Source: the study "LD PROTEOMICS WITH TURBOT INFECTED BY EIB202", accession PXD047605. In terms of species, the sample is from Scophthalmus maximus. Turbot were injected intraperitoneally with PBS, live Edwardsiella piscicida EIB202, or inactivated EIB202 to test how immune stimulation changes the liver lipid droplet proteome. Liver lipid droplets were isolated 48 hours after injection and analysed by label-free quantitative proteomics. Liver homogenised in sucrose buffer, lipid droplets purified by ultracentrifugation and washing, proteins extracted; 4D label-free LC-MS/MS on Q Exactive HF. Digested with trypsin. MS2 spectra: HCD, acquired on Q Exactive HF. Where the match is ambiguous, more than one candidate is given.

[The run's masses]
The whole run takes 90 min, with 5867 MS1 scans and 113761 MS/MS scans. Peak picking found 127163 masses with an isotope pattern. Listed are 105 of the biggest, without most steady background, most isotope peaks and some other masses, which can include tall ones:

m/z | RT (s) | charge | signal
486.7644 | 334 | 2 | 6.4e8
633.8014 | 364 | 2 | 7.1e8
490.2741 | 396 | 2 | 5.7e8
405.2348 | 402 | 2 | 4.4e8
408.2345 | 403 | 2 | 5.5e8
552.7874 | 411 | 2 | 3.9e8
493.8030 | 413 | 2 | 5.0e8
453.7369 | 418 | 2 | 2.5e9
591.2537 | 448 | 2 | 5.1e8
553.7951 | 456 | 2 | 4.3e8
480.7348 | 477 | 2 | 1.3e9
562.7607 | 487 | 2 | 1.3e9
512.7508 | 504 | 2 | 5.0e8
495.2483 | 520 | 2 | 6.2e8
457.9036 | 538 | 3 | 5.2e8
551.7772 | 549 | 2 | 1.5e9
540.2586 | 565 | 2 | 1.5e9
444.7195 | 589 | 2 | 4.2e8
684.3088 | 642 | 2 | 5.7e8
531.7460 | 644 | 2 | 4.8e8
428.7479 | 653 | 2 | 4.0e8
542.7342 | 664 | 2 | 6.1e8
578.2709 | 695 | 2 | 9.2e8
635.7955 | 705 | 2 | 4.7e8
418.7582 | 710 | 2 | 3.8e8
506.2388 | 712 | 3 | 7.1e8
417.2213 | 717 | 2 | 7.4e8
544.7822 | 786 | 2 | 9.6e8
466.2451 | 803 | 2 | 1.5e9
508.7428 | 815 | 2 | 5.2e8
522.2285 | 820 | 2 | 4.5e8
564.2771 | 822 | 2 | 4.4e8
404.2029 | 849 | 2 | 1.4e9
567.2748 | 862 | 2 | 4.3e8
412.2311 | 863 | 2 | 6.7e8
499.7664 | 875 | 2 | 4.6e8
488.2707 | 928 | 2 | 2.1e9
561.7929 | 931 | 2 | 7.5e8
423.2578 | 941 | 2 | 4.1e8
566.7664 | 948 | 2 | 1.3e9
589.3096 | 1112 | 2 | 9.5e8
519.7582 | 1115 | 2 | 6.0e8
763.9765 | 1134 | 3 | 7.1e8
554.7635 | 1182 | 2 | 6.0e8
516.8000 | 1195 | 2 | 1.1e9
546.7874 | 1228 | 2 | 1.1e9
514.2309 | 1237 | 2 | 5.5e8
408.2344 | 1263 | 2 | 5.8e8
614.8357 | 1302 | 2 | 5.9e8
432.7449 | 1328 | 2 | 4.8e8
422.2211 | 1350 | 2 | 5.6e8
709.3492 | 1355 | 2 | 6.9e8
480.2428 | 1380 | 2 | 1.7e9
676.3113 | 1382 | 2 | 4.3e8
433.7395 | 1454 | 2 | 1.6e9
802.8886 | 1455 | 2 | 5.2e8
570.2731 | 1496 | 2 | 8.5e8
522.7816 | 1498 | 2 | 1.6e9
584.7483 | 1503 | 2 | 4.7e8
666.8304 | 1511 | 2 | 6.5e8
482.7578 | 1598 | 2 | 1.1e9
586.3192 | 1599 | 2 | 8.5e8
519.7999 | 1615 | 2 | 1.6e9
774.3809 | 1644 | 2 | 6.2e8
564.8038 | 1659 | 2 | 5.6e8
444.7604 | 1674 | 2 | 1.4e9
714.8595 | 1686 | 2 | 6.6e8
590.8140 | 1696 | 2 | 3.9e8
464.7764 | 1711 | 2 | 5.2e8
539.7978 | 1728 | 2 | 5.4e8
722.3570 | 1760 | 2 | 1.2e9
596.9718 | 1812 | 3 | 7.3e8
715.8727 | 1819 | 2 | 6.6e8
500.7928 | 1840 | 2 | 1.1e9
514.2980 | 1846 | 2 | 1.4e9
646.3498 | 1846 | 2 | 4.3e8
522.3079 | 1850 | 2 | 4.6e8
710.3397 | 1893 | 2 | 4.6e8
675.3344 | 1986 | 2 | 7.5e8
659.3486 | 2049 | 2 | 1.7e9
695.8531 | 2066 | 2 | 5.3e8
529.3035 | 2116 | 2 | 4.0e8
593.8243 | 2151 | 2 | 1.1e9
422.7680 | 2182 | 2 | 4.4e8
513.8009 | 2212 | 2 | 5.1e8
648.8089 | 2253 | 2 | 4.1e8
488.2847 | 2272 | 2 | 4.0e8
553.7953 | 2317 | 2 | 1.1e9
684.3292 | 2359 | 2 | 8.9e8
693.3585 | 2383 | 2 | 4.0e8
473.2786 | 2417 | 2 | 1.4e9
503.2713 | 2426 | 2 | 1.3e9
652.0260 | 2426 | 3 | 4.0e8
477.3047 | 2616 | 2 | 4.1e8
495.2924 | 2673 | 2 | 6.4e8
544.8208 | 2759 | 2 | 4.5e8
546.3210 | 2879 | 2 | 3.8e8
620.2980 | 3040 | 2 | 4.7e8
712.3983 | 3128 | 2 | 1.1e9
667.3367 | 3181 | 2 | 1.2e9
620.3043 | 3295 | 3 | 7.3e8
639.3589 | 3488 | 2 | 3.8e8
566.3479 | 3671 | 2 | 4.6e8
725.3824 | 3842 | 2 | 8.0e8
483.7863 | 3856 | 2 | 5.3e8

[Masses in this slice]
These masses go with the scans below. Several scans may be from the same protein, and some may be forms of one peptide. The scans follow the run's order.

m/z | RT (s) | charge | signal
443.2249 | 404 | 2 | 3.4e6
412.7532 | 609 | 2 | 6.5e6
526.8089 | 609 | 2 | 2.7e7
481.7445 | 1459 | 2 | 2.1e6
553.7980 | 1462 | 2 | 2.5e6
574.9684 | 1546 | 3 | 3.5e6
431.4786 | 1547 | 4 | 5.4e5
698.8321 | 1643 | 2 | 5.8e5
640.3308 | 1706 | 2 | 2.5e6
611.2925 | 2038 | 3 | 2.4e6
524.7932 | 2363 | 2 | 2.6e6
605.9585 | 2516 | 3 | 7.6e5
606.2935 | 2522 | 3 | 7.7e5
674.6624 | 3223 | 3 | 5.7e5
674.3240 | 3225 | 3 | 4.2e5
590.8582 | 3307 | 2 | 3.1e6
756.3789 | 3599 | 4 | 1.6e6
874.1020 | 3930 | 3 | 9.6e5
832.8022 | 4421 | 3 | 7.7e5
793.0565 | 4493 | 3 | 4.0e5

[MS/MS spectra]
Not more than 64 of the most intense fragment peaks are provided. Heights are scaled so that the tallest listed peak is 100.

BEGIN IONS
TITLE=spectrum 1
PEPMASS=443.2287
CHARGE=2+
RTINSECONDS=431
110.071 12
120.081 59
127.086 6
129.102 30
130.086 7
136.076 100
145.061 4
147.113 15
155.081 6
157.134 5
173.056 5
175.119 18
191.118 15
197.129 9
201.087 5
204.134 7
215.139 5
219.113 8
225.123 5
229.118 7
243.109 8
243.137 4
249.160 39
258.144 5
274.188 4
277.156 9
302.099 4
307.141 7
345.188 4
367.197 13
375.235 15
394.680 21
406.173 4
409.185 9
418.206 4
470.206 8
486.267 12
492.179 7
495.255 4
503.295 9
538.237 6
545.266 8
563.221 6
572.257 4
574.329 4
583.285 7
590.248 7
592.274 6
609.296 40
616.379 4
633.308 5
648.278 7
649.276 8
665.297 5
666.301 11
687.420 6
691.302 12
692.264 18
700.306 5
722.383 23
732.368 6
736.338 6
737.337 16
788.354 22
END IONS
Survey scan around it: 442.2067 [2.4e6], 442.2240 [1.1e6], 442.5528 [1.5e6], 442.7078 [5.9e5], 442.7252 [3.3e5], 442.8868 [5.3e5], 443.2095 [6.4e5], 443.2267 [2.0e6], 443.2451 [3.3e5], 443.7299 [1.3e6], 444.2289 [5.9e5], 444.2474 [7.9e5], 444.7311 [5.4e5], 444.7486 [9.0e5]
Peptide call: YLNQYGK
Confidence in the match: almost certain
From: N-acetylglucosamine-6-sulfatase (gnsb, A0A8D3C305)
Fragment matches:
147.113	y1
204.134	y2
367.197	y3
495.255	y4
609.296	y5
722.383	y6
277.156	b2
129.102	y1-H2O
130.086	y1-NH3
592.274	y5-NH3
665.297	b5-NH3
249.160	a2
406.173	int(NQY)
136.076	Y immonium

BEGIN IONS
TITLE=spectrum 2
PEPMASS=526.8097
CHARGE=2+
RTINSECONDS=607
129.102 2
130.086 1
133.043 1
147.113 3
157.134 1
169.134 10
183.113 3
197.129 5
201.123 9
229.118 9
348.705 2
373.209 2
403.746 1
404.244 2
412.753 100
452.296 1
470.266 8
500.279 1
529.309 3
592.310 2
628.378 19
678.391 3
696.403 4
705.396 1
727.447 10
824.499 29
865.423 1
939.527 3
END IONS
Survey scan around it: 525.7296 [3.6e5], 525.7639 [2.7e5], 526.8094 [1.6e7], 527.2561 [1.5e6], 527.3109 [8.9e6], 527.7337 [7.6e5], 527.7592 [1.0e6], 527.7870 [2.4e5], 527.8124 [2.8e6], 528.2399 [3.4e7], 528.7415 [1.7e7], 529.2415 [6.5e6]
Peptide call: LDPVVRPEK
Confidence in the match: almost certain
From: Microfibril associated protein 2 (MFAP2, A0A8D2ZD50)
Fragment matches:
147.113	y1
373.209	y3
529.309	y4
628.378	y5
727.447	y6
824.499	y7
412.753	y7²⁺
939.527	y8
470.266	y8²⁺
229.118	b2
129.102	y1-H2O
130.086	y1-NH3
403.746	y7-H2O²⁺
404.244	y7-NH3²⁺
201.123	a2
169.134	int(PV-CO)
197.129	int(PV)
452.296	int(PVVR)
678.391	int(PVVRPE)

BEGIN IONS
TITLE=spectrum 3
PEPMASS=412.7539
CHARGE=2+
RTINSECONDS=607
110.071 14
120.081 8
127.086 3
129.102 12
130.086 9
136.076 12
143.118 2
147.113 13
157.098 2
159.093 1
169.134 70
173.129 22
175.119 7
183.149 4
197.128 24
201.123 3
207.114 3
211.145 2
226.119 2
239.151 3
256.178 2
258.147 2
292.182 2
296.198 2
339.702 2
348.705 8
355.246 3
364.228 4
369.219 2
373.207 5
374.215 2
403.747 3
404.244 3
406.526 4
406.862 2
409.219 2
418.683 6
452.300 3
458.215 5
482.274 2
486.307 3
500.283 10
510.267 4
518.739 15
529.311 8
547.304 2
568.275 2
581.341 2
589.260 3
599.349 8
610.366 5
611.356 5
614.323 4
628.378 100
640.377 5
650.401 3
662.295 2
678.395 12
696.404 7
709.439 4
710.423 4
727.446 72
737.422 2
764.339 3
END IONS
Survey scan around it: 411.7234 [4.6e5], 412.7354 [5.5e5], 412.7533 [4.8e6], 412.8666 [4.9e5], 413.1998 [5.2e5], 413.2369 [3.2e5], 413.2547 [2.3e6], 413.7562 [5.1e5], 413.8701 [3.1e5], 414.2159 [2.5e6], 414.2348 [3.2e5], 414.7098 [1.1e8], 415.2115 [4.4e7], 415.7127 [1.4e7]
Compared with scan 2, this peptide measures about 228.11 Da lighter. The two peak together, so the shorter may have broken off the longer in the ion source. Recurring here: that scan's y1, y3, y4, y5 and y6.
Peptide call: PVVRPEK
Confidence in the match: almost certain
From: Microfibril associated protein 2 (MFAP2, A0A8D2ZD50)
Fragment matches:
147.113	y1
373.207	y3
529.311	y4
628.378	y5
727.446	y6
364.228	y6²⁺
197.128	b2
296.198	b3
452.300	b4
678.395	b6
339.702	b6²⁺
129.102	y1-H2O
130.086	y1-NH3
258.147	y2-H2O
610.366	y5-H2O
611.356	y5-NH3
709.439	y6-H2O
710.423	y6-NH3
169.134	a2
650.401	a6
403.747	precursor-H2O²⁺
404.244	precursor-NH3²⁺
256.178	int(VR)
355.246	int(VVR)
482.274	int(VRPE)

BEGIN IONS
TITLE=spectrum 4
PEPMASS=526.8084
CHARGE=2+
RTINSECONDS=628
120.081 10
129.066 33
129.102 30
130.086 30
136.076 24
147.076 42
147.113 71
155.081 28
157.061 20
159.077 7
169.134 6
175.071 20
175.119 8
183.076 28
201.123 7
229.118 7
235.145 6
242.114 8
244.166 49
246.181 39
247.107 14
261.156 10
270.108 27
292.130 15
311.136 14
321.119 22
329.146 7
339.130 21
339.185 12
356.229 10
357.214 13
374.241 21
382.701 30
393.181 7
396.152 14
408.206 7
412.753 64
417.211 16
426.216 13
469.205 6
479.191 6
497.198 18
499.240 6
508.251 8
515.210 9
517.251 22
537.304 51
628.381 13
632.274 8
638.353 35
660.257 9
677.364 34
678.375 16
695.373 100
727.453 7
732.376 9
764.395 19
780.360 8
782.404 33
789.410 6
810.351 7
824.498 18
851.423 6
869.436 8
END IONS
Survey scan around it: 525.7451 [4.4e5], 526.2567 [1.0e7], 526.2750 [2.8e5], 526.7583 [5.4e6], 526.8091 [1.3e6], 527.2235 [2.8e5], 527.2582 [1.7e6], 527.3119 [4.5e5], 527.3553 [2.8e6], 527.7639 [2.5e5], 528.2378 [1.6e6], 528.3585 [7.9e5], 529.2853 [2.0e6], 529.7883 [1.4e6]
The same precursor as scan 2 and at about the same time. Recurring here: scan 2's b2, y1, y5, y6, y7 and y7²⁺.
Peptide call: LDPVVRPEK
Confidence in the match: highly likely
From: Microfibril associated protein 2 (MFAP2, A0A8D2ZD50)
Fragment matches:
147.113	y1
628.381	y5
727.453	y6
824.498	y7
412.753	y7²⁺
229.118	b2
129.102	y1-H2O
130.086	y1-NH3
201.123	a2

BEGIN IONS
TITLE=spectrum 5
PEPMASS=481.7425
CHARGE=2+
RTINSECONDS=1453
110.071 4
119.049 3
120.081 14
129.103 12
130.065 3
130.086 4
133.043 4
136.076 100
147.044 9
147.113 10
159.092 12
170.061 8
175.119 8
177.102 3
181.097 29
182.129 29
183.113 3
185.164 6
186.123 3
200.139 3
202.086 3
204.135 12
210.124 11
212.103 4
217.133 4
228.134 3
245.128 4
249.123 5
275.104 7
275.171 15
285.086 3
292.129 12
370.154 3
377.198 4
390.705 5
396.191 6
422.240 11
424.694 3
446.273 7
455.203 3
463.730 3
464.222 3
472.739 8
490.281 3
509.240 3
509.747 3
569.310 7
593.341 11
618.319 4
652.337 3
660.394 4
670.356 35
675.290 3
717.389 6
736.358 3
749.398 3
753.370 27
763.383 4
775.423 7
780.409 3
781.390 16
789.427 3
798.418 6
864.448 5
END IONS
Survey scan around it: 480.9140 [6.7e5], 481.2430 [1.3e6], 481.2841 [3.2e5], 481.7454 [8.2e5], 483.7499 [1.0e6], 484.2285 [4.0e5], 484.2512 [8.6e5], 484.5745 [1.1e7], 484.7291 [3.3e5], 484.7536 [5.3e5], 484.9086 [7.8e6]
Peptide call: YQTFFAGK via the M+1 peak
Confidence in the match: almost certain
From: N-acetylglucosamine-6-sulfatase (gnsb, A0A8D3C305)
Fragment matches:
147.113	y1
204.135	y2
275.171	y3
422.240	y4
569.310	y5
670.356	y6
798.418	y7
292.129	b2
129.103	y1-H2O
130.086	y1-NH3
186.123	y2-H2O
780.409	y7-H2O
781.390	y7-NH3
390.705	y7-H2O²⁺
275.104	b2-NH3
249.123	int(TF)
396.191	int(TFF)
120.081	F immonium
136.076	Y immonium

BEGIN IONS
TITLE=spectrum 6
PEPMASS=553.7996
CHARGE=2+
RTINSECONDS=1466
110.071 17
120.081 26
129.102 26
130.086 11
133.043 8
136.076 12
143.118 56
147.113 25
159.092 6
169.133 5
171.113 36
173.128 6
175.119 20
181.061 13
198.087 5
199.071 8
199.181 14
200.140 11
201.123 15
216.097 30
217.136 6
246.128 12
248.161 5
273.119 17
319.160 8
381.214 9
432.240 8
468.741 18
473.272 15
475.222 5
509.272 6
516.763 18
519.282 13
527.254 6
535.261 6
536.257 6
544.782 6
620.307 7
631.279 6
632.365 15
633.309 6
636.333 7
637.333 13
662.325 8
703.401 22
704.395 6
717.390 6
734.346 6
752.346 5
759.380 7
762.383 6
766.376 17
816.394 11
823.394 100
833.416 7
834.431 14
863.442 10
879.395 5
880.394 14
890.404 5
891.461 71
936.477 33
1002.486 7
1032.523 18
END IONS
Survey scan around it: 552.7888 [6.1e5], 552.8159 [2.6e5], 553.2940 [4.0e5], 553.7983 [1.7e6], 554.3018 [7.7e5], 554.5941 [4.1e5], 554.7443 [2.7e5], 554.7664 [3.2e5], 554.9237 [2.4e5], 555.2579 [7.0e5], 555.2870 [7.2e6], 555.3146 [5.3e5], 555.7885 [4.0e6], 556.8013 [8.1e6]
Peptide call: GLLGEQQSFK
Confidence in the match: highly likely
From: Uncharacterized protein (A0A8D3BN13)
Fragment matches:
147.113	y1
381.214	y3
509.272	y4
637.333	y5
766.376	y6
823.394	y7
936.477	y8
468.741	y8²⁺
171.113	b2
129.102	y1-H2O
130.086	y1-NH3
620.307	y5-NH3
143.118	a2
198.087	int(QS-H2O)
216.097	int(QS)
120.081	F immonium

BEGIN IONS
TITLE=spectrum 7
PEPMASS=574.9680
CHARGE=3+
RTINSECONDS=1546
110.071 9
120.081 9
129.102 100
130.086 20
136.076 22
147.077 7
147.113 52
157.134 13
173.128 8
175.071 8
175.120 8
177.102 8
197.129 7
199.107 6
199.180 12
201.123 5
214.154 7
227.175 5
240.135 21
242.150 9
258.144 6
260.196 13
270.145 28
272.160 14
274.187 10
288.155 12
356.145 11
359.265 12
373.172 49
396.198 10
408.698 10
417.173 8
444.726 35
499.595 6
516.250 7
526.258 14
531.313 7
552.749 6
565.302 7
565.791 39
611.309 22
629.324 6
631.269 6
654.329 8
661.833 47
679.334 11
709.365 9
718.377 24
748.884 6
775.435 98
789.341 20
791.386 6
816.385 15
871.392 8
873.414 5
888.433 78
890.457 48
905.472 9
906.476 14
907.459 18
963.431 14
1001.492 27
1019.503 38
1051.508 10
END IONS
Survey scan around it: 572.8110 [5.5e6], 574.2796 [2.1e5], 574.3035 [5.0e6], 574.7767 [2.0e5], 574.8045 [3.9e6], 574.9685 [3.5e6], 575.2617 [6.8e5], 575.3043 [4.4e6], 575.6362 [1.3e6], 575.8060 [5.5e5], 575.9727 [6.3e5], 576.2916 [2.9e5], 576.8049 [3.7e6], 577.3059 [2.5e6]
Peptide call: SSILTGLYPHNHEVR
Confidence in the match: almost certain
From: N-acetylglucosamine-6-sulfatase (gnsb, A0A8D3C305)
Fragment matches:
175.120	y1
274.187	y2
654.329	y5
791.386	y6
396.198	y6²⁺
444.726	y7²⁺
1051.508	y8
526.258	y8²⁺
611.309	y10²⁺
661.833	y11²⁺
718.377	y12²⁺
175.071	b2
288.155	b3
709.365	y12-H2O²⁺
270.145	b3-H2O
147.077	a2
272.160	int(LTG)
110.071	H immonium
136.076	Y immonium
Likely also present: KEDPFGDVIK (2+, m/z 574.30): y1 147.113, b2 258.144, y2 260.196, y3 359.265, b3 373.172, y5 531.313, y7 775.435, b7 789.341, y8 890.457, b9 1001.492, y9 1019.503

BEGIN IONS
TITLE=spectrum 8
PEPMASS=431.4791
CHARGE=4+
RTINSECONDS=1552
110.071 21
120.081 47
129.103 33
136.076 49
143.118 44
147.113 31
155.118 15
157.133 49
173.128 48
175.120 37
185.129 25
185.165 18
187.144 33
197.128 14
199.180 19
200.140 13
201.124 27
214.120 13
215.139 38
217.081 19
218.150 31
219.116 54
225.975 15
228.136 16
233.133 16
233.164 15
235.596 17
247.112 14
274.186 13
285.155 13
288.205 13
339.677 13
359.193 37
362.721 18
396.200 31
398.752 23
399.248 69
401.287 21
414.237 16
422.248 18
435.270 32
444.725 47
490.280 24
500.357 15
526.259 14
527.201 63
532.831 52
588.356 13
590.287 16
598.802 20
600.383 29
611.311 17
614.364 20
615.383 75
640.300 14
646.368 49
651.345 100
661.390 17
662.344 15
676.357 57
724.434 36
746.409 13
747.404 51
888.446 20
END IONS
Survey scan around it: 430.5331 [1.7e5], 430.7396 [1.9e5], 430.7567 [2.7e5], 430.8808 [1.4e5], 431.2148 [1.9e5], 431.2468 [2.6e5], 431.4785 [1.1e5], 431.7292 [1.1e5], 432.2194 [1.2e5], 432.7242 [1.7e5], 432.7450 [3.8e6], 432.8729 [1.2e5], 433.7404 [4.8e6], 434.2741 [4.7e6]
Same neutral mass as scan 7, in a different charge state and at about the same time. The peaks in common include scan 7's y1, y2, y6²⁺, y7²⁺, y8²⁺ and y10²⁺.
Peptide call: SSILTGLYPHNHEVR
Confidence in the match: highly likely
From: N-acetylglucosamine-6-sulfatase (gnsb, A0A8D3C305)
Fragment matches:
175.120	y1
274.186	y2
396.200	y6²⁺
888.446	y7
444.725	y7²⁺
526.259	y8²⁺
611.311	y10²⁺
110.071	H immonium
136.076	Y immonium

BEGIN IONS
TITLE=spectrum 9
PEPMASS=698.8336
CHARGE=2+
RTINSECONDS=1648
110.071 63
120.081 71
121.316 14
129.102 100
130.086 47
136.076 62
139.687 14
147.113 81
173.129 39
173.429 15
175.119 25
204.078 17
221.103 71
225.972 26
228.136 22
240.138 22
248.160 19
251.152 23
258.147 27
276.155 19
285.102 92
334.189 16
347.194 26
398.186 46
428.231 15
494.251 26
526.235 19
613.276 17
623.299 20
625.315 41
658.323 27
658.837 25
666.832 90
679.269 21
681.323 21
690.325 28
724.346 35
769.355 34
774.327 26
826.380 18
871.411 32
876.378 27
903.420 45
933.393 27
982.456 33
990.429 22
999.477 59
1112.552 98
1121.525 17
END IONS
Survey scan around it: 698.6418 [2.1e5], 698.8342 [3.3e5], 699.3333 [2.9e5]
Peptide call: M[Oxidation]HLQFTEFAEK
Confidence in the match: almost certain
From: Putative interleukin-12 receptor subunit beta-2-like (SMAX5B_017651, A0A2U9C421)
Fragment matches:
147.113	y1
276.155	y2
347.194	y3
494.251	y4
623.299	y5
724.346	y6
871.411	y7
999.477	y8
1112.552	y9
625.315	y10²⁺
285.102	b2
398.186	b3
526.235	b4
903.420	b7
1121.525	b9
129.102	y1-H2O
130.086	y1-NH3
258.147	y2-H2O
982.456	y8-NH3
221.103	b2-CH4SO
334.189	b3-CH4SO
666.832	precursor-CH4SO²⁺
690.325	precursor-NH3²⁺
251.152	int(HL)
110.071	H immonium
120.081	F immonium

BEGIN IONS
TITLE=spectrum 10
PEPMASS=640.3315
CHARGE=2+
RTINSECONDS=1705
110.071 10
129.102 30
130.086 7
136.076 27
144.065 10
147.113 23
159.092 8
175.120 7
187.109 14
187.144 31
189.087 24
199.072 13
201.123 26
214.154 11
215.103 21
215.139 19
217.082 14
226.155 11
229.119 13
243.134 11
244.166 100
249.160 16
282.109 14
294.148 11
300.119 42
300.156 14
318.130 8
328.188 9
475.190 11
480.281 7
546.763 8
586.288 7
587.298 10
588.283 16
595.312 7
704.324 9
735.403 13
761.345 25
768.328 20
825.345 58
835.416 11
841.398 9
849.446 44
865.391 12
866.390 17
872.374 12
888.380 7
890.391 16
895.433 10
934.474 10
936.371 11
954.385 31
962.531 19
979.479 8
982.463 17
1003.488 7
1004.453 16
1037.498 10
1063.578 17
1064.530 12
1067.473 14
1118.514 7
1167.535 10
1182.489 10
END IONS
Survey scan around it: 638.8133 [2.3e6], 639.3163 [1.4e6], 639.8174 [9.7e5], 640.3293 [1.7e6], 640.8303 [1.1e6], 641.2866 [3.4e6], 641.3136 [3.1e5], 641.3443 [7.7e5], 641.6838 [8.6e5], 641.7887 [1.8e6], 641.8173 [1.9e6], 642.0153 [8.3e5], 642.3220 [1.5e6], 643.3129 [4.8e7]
Peptide call: DTTLNNYTIPK
Confidence in the match: almost certain
From: Putative interleukin-12 receptor subunit beta-2-like (SMAX5B_017651, A0A2U9C421)
Fragment matches:
147.113	y1
244.166	y2
735.403	y6
849.446	y7
962.531	y8
1063.578	y9
217.082	b2
318.130	b3
129.102	y1-H2O
130.086	y1-NH3
226.155	y2-H2O
199.072	b2-H2O
300.119	b3-H2O
189.087	a2
136.076	Y immonium
Likely also present: VDIEGPDFDM[Oxidation]K (2+, m/z 641.29): b2 215.103, y2 294.148, b3 328.188, y6 768.328, y7 825.345, y8 954.385, y9 1067.473

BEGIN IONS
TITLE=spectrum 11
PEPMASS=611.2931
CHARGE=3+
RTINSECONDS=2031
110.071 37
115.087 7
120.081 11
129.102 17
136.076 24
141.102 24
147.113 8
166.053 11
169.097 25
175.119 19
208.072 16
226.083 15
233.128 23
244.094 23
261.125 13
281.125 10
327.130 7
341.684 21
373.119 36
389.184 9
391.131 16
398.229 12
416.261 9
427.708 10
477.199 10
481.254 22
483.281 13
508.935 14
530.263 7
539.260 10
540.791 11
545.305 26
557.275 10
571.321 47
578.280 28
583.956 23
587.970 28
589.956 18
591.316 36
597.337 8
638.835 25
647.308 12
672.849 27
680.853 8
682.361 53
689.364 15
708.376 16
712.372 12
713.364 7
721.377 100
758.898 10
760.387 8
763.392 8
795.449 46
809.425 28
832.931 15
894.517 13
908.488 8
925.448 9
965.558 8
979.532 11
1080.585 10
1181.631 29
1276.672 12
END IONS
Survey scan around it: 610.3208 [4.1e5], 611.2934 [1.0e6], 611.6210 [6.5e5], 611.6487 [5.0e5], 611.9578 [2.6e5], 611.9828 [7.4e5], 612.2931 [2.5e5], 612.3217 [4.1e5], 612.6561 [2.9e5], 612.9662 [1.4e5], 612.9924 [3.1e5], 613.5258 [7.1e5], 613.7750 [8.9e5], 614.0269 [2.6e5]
Peptide call: ENM[Oxidation]PYTDAVIHEIQR
Confidence in the match: almost certain
From: Putative interleukin-12 receptor subunit beta-2-like (SMAX5B_017651, A0A2U9C421)
Fragment matches:
175.119	y1
416.261	y3
545.305	y4
682.361	y5
341.684	y5²⁺
795.449	y6
398.229	y6²⁺
894.517	y7
965.558	y8
483.281	y8²⁺
1080.585	y9
540.791	y9²⁺
1181.631	y10
591.316	y10²⁺
672.849	y11²⁺
721.377	y12²⁺
481.254	y12³⁺
530.263	y13³⁺
244.094	b2
391.131	b3
712.372	y12-H2O²⁺
226.083	b2-H2O
327.130	b3-CH4SO
373.119	b3-H2O
233.128	int(PY-CO)
261.125	int(PY)
477.199	int(PYTD)
647.308	int(PYTDAV)
110.071	H immonium
136.076	Y immonium

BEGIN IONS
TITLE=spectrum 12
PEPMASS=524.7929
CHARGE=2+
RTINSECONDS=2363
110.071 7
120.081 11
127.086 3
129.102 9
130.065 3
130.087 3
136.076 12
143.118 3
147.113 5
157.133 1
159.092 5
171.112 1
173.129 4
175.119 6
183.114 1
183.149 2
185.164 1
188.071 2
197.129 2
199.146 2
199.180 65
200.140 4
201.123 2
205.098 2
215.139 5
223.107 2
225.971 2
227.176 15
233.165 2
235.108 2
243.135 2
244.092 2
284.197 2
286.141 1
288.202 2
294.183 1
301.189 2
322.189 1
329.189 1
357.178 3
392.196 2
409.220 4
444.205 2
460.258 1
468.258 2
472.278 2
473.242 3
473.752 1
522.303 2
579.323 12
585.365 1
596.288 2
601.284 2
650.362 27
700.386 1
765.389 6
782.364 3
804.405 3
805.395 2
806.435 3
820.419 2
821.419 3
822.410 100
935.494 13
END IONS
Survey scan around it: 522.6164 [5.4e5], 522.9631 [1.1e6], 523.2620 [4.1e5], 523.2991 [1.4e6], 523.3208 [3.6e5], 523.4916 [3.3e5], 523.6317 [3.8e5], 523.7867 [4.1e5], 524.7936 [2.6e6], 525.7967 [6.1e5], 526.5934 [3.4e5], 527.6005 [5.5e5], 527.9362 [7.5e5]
Peptide call: LIGDAGISFR
Confidence in the match: almost certain
From: a variant or close relative of N-acetylglucosamine-6-sulfatase (gnsb, A0A8D3C305)
Fragment matches:
175.119	y1
322.189	y2
409.220	y3
522.303	y4
579.323	y5
650.362	y6
765.389	y7
822.410	y8
935.494	y9
227.176	b2
284.197	b3
392.196	y3-NH3
804.405	y8-H2O
199.180	a2
143.118	int(IG-CO)
171.112	int(IG)
173.129	int(IS-CO)
183.114	int(IS-H2O)
201.123	int(IS)
235.108	int(SF)
244.092	int(GDA)
286.141	int(IGD)
357.178	int(IGDA)
120.081	F immonium

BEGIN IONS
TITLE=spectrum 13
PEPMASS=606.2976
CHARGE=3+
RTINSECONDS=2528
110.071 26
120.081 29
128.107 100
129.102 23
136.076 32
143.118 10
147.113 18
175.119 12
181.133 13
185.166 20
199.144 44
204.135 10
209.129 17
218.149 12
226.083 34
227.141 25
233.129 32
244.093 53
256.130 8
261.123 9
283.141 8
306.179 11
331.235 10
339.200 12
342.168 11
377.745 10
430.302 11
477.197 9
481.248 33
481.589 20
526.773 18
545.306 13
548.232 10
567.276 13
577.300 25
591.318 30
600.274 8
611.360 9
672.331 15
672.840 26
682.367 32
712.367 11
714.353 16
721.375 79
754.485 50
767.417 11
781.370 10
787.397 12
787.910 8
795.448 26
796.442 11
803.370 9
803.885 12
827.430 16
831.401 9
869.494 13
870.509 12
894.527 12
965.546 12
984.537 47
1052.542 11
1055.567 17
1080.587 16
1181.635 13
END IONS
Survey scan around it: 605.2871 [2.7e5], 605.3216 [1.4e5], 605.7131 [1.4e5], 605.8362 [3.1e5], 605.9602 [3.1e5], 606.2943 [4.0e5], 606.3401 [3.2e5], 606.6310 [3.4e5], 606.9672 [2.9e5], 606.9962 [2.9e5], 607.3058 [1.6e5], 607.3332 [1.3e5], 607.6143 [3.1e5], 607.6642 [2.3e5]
Peptide call: ENMPYTDAVIHEIQR via the M+1 peak
Confidence in the match: almost certain
From: Putative interleukin-12 receptor subunit beta-2-like (SMAX5B_017651, A0A2U9C421)
Fragment matches:
175.119	y1
545.306	y4
682.367	y5
795.448	y6
894.527	y7
965.546	y8
1080.587	y9
1181.635	y10
591.318	y10²⁺
672.840	y11²⁺
721.375	y12²⁺
244.093	b2
712.367	y12-H2O²⁺
226.083	b2-H2O
600.274	precursor-NH3³⁺
477.197	int(PYTD)
548.232	int(PYTDA)
110.071	H immonium
136.076	Y immonium

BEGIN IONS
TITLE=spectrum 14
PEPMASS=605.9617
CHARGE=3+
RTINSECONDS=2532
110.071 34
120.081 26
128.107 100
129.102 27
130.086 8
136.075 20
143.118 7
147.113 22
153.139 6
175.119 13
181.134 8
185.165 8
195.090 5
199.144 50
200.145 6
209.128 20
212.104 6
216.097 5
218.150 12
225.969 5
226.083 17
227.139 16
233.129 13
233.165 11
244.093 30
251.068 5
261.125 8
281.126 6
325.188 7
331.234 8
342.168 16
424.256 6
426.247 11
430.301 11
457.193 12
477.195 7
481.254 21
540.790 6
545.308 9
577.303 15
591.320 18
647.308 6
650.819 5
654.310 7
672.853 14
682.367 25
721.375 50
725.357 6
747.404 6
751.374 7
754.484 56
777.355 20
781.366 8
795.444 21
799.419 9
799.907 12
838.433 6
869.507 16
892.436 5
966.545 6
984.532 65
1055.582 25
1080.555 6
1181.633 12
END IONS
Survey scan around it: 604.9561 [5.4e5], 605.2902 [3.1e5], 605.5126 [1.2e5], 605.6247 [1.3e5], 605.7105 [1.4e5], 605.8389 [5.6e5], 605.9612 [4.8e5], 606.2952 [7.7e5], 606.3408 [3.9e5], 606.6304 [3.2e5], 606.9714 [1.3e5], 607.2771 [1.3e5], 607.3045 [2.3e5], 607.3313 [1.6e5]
Compared with scan 11, the neutral mass is about 15.99 Da lighter. Recurring here: scan 11's y5, y6, y9²⁺, y10, y10²⁺, y11²⁺, y12²⁺ and y12³⁺.
Peptide call: ENMPYTDAVIHEIQR
Confidence in the match: almost certain
From: Putative interleukin-12 receptor subunit beta-2-like (SMAX5B_017651, A0A2U9C421)
Fragment matches:
175.119	y1
545.308	y4
682.367	y5
795.444	y6
540.790	y9²⁺
1181.633	y10
591.320	y10²⁺
672.853	y11²⁺
721.375	y12²⁺
481.254	y12³⁺
244.093	b2
226.083	b2-H2O
216.097	a2
647.308	int(PYTDAV)
110.071	H immonium
136.075	Y immonium

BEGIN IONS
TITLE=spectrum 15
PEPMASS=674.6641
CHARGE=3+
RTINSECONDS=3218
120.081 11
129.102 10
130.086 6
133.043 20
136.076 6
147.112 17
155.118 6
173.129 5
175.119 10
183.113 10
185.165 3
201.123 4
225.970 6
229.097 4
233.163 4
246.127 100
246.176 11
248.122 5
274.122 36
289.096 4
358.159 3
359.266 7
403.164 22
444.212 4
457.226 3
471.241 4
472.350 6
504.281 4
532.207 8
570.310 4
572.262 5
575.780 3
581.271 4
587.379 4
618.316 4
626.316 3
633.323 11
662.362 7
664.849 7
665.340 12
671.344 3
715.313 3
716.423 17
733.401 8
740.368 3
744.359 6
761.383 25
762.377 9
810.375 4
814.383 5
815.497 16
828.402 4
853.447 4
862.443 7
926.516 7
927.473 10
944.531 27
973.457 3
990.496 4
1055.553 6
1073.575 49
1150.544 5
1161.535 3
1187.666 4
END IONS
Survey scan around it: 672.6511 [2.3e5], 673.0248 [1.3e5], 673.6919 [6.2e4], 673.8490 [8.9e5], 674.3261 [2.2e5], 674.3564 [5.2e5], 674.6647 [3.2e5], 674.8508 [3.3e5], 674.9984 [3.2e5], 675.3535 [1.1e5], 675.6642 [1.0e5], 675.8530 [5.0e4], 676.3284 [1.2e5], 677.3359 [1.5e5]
Peptide call: ISGADINSIC[Carbamidomethyl]QEAGM[Oxidation]LAVR via the M+1 peak
Confidence in the match: highly likely
From: 26S proteasome regulatory subunit 6B (SMAX5B_003509, A0A2U9AX10)
Fragment matches:
175.119	y1
662.362	y6
733.401	y7
862.443	y8
990.496	y9
1150.544	y10
575.780	y10²⁺
201.123	b2
444.212	b5
671.344	b7
183.113	b2-H2O
740.368	b8-H2O
853.447	b9-H2O
173.129	a2
133.043	C(cam) immonium

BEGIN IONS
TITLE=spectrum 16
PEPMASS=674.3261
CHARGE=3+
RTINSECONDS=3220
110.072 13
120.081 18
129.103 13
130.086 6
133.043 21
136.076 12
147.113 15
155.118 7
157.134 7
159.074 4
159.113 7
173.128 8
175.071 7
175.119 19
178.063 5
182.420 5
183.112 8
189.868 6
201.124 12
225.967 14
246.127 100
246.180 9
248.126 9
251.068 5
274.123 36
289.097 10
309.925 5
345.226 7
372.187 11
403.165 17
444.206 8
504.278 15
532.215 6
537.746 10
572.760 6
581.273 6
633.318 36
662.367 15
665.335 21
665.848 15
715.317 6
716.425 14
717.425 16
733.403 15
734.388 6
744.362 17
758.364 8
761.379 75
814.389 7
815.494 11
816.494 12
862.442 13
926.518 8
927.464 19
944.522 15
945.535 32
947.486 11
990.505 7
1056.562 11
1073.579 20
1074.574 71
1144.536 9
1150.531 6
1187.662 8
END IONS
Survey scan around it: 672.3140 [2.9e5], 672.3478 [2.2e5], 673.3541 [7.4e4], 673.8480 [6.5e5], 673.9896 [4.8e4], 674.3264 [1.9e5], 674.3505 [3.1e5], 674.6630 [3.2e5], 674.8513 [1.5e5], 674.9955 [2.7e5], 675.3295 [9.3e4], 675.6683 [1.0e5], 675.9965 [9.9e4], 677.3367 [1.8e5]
Peptide call: ISGADINSIC[Carbamidomethyl]QEAGM[Oxidation]LAVR
Confidence in the match: highly likely
From: 26S proteasome regulatory subunit 6B (SMAX5B_003509, A0A2U9AX10)
Fragment matches:
175.119	y1
345.226	y3
662.367	y6
733.403	y7
862.442	y8
990.505	y9
1150.531	y10
201.124	b2
444.206	b5
758.364	b8
183.112	b2-H2O
173.128	a2
133.043	C(cam) immonium
Likely also present: C[Carbamidomethyl]LEEVEDLIVK (2+, m/z 673.85): y1 147.113, y2 246.180, b2 274.123, b3 403.165, y6 716.425, y7 815.494, y9 1073.579

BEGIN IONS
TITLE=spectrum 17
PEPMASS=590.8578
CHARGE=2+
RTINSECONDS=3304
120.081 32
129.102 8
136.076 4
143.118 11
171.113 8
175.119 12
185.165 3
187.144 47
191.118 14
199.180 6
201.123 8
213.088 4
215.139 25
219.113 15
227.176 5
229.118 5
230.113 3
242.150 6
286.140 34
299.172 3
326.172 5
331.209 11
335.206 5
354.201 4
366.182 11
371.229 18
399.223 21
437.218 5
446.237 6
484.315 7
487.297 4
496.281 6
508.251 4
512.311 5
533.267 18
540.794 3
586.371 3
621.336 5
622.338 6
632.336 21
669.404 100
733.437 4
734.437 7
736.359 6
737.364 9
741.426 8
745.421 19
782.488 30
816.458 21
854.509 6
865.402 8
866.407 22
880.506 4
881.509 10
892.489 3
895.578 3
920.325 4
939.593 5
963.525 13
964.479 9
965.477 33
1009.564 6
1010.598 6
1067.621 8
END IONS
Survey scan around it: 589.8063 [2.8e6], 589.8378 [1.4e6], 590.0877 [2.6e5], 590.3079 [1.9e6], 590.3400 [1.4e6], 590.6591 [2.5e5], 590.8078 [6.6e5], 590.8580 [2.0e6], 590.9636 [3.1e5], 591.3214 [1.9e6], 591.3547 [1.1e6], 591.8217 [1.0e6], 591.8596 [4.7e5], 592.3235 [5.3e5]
Peptide call: LGDILPLNVAR
Confidence in the match: almost certain
From: Putative interleukin-12 receptor subunit beta-2-like (SMAX5B_017651, A0A2U9C421)
Fragment matches:
175.119	y1
669.404	y6
335.206	y6²⁺
782.488	y7
895.578	y8
1010.598	y9
1067.621	y10
171.113	b2
286.140	b3
399.223	b4
512.311	b5
143.118	a2
371.229	a4
484.315	a5
Likely also present: TLVEDLFADR (2+, m/z 589.81): b2 215.139, y4 508.251, y5 621.336, y6 736.359, y7 865.402, y8 964.479

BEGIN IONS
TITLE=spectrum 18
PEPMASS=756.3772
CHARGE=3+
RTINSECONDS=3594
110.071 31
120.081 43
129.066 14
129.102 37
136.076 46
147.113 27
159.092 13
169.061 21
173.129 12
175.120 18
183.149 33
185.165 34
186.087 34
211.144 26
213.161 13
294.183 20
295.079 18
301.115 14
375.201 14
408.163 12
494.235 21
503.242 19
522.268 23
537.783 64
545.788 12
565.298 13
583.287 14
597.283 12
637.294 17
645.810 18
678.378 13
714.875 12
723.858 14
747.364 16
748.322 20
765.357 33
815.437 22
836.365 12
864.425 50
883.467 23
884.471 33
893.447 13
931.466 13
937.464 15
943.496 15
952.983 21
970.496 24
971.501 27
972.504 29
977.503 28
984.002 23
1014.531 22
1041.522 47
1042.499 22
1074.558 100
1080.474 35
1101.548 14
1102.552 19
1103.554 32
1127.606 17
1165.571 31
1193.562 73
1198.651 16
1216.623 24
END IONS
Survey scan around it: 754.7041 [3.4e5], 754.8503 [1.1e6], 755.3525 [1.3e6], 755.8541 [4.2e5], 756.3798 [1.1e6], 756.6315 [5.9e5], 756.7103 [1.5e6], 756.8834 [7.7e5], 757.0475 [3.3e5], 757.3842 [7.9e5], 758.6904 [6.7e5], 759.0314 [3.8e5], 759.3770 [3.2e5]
Peptide call: GQDYTDRPFIPLVQDFGGNK
Confidence in the match: almost certain
From: Putative interleukin-12 receptor subunit beta-2-like (SMAX5B_017651, A0A2U9C421)
Fragment matches:
147.113	y1
375.201	y4
522.268	y5
637.294	y6
765.357	y7
864.425	y8
977.503	y9
1074.558	y10
537.783	y10²⁺
984.002	y17²⁺
1041.522	y18²⁺
186.087	b2
301.115	b3
1080.474	b9
1193.562	b10
597.283	b10²⁺
645.810	b11²⁺
129.102	y1-H2O
748.322	y7-NH3
169.061	b2-NH3
1165.571	a10
183.149	int(IP-CO)
185.165	int(LV-CO)
211.144	int(IP)
213.161	int(LV)
120.081	F immonium
136.076	Y immonium
Likely also present: M[Oxidation]M[Oxidation]LMSPLTSYFR (2+, m/z 754.85): y1 175.120, b2 295.079, b3 408.163, y7 883.467, y8 970.496, y9 1101.548

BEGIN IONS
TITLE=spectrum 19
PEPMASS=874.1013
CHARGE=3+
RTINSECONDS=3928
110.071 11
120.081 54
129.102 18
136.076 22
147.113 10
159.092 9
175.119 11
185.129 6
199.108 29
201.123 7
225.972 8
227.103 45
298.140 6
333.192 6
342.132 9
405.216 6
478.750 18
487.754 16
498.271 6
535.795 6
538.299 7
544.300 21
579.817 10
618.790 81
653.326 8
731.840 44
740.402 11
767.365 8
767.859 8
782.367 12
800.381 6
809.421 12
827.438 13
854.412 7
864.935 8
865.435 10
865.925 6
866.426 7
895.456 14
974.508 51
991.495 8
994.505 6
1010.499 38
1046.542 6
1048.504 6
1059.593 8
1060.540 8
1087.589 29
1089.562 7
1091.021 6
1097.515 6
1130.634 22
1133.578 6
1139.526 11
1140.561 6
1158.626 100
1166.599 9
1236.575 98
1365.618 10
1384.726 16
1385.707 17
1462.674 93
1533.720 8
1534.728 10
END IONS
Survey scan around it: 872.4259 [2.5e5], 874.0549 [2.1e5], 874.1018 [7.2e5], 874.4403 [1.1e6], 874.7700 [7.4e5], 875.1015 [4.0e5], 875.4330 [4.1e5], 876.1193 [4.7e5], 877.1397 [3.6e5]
Peptide call: SRPQTGLSFLAPEPEDLEDLYSR
Confidence in the match: almost certain
From: 26S proteasome regulatory subunit 6B (SMAX5B_003509, A0A2U9AX10)
Fragment matches:
175.119	y1
538.299	y4
653.326	y5
782.367	y6
895.456	y7
1139.526	y9
1236.575	y10
618.790	y10²⁺
1365.618	y11
1462.674	y12
731.840	y12²⁺
1533.720	y13
767.365	y13²⁺
1140.561	y20²⁺
740.402	b7
827.438	b8
974.508	b9
487.754	b9²⁺
1087.589	b10
544.300	b10²⁺
1158.626	b11
579.817	b11²⁺
1384.726	b13
809.421	b8-H2O
405.216	b8-H2O²⁺
478.750	b9-H2O²⁺
854.412	b16-H2O²⁺
1059.593	a10
1130.634	a11
185.129	int(LA)
199.108	int(PE-CO)
201.123	int(LS)
227.103	int(PE)
298.140	int(APE)
342.132	int(PED)
120.081	F immonium
136.076	Y immonium
1534.728	y13+i

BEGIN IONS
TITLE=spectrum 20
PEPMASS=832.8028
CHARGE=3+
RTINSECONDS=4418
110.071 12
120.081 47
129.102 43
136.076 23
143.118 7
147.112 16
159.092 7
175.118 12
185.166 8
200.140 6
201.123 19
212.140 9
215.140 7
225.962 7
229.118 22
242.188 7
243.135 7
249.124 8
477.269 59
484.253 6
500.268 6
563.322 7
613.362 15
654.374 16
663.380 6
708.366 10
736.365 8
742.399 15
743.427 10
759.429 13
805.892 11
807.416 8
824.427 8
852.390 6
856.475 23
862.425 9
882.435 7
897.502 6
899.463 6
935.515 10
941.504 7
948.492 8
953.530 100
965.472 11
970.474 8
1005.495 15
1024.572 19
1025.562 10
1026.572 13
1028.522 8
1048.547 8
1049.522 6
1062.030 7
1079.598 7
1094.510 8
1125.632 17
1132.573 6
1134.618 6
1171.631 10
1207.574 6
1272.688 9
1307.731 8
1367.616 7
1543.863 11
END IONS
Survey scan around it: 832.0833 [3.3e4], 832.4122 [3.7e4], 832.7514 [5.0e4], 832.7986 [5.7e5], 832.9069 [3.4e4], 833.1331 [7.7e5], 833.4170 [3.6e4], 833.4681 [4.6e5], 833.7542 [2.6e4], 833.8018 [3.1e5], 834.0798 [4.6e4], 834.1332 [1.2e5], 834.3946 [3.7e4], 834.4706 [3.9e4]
Peptide call: none found

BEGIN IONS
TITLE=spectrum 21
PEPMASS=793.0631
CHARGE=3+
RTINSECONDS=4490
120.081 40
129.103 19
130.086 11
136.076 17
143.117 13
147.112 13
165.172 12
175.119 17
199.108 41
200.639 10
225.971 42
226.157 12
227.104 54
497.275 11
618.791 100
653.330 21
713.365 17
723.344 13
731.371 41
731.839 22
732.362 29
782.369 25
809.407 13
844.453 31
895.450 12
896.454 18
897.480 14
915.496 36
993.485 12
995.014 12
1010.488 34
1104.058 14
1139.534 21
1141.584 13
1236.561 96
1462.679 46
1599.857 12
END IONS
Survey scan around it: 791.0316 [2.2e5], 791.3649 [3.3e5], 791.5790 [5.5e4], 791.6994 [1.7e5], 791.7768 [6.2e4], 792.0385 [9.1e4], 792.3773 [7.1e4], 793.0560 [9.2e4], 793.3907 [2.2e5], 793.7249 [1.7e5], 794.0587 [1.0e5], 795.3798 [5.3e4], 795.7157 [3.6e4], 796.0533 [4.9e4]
Against scan 19, this peptide measures about 243.11 Da lighter. The peaks in common include scan 19's y5, y6, y7, y9, y10, y10²⁺, y12 and y12²⁺. Shifted by that mass: scan 19's b7 to 497.275 (b5 here), b11 to 915.496 (b9 here).
Peptide call: PQTGLSFLAPEPEDLEDLYSR
Confidence in the match: highly likely
From: 26S proteasome regulatory subunit 6B (SMAX5B_003509, A0A2U9AX10)
Fragment matches:
175.119	y1
653.330	y5
782.369	y6
895.450	y7
1010.488	y8
1139.534	y9
1236.561	y10
618.791	y10²⁺
1462.679	y12
731.839	y12²⁺
497.275	b5
731.371	b7
844.453	b8
915.496	b9
1141.584	b11
713.365	b7-H2O
897.480	b9-H2O
199.108	int(PE-CO)
227.104	int(PE)
120.081	F immonium
136.076	Y immonium

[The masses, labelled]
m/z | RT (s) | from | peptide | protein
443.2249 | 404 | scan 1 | YLNQYGK | gnsb
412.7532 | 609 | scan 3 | PVVRPEK | MFAP2
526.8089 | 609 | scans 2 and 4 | LDPVVRPEK | MFAP2
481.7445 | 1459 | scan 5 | YQTFFAGK via the M+1 peak | gnsb
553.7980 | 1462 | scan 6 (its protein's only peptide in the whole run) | GLLGEQQSFK | Uncharacterized protein (A0A8D3BN13) (rests on one peptide)
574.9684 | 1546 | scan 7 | SSILTGLYPHNHEVR | gnsb
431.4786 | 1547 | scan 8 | SSILTGLYPHNHEVR | gnsb
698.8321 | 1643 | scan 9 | M[Oxidation]HLQFTEFAEK | Putative interleukin-12 receptor subunit beta-2-like (A0A2U9C421)
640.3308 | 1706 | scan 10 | DTTLNNYTIPK | Putative interleukin-12 receptor subunit beta-2-like (A0A2U9C421)
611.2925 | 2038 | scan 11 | ENM[Oxidation]PYTDAVIHEIQR | Putative interleukin-12 receptor subunit beta-2-like (A0A2U9C421)
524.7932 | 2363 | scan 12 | LIGDAGISFR | a variant or close relative of gnsb
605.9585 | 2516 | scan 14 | ENMPYTDAVIHEIQR | Putative interleukin-12 receptor subunit beta-2-like (A0A2U9C421)
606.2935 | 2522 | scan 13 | ENMPYTDAVIHEIQR via the M+1 peak | Putative interleukin-12 receptor subunit beta-2-like (A0A2U9C421)
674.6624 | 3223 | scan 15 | ISGADINSIC[Carbamidomethyl]QEAGM[Oxidation]LAVR via the M+1 peak | 26S proteasome regulatory subunit 6B (A0A2U9AX10)
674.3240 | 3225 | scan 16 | ISGADINSIC[Carbamidomethyl]QEAGM[Oxidation]LAVR | 26S proteasome regulatory subunit 6B (A0A2U9AX10)
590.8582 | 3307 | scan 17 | LGDILPLNVAR | Putative interleukin-12 receptor subunit beta-2-like (A0A2U9C421)
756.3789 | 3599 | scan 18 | GQDYTDRPFIPLVQDFGGNK | Putative interleukin-12 receptor subunit beta-2-like (A0A2U9C421)
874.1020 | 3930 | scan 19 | SRPQTGLSFLAPEPEDLEDLYSR | 26S proteasome regulatory subunit 6B (A0A2U9AX10)
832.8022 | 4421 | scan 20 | no label | -
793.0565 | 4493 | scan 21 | PQTGLSFLAPEPEDLEDLYSR | 26S proteasome regulatory subunit 6B (A0A2U9AX10)

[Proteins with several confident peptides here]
- Scans 1, 5, 7, 8 and 12: 4 peptides of N-acetylglucosamine-6-sulfatase (gnsb, A0A8D3C305) or of its close relatives.
- Scans 2, 3 and 4: 2 peptides of Microfibril associated protein 2 (MFAP2, A0A8D2ZD50). These scans cover residues 67-75 of its 178 residues.
- Scans 9, 10, 11, 13, 14, 17 and 18: 5 peptides of Putative interleukin-12 receptor subunit beta-2-like (SMAX5B_017651, A0A2U9C421). These scans cover residues 31-41, 72-91, 323-348 and 353-363 of its 1698 residues.
- Scans 15, 16, 19 and 21: 3 peptides of 26S proteasome regulatory subunit 6B (SMAX5B_003509, A0A2U9AX10). These scans cover residues 20-42 and 369-387 of its 417 residues.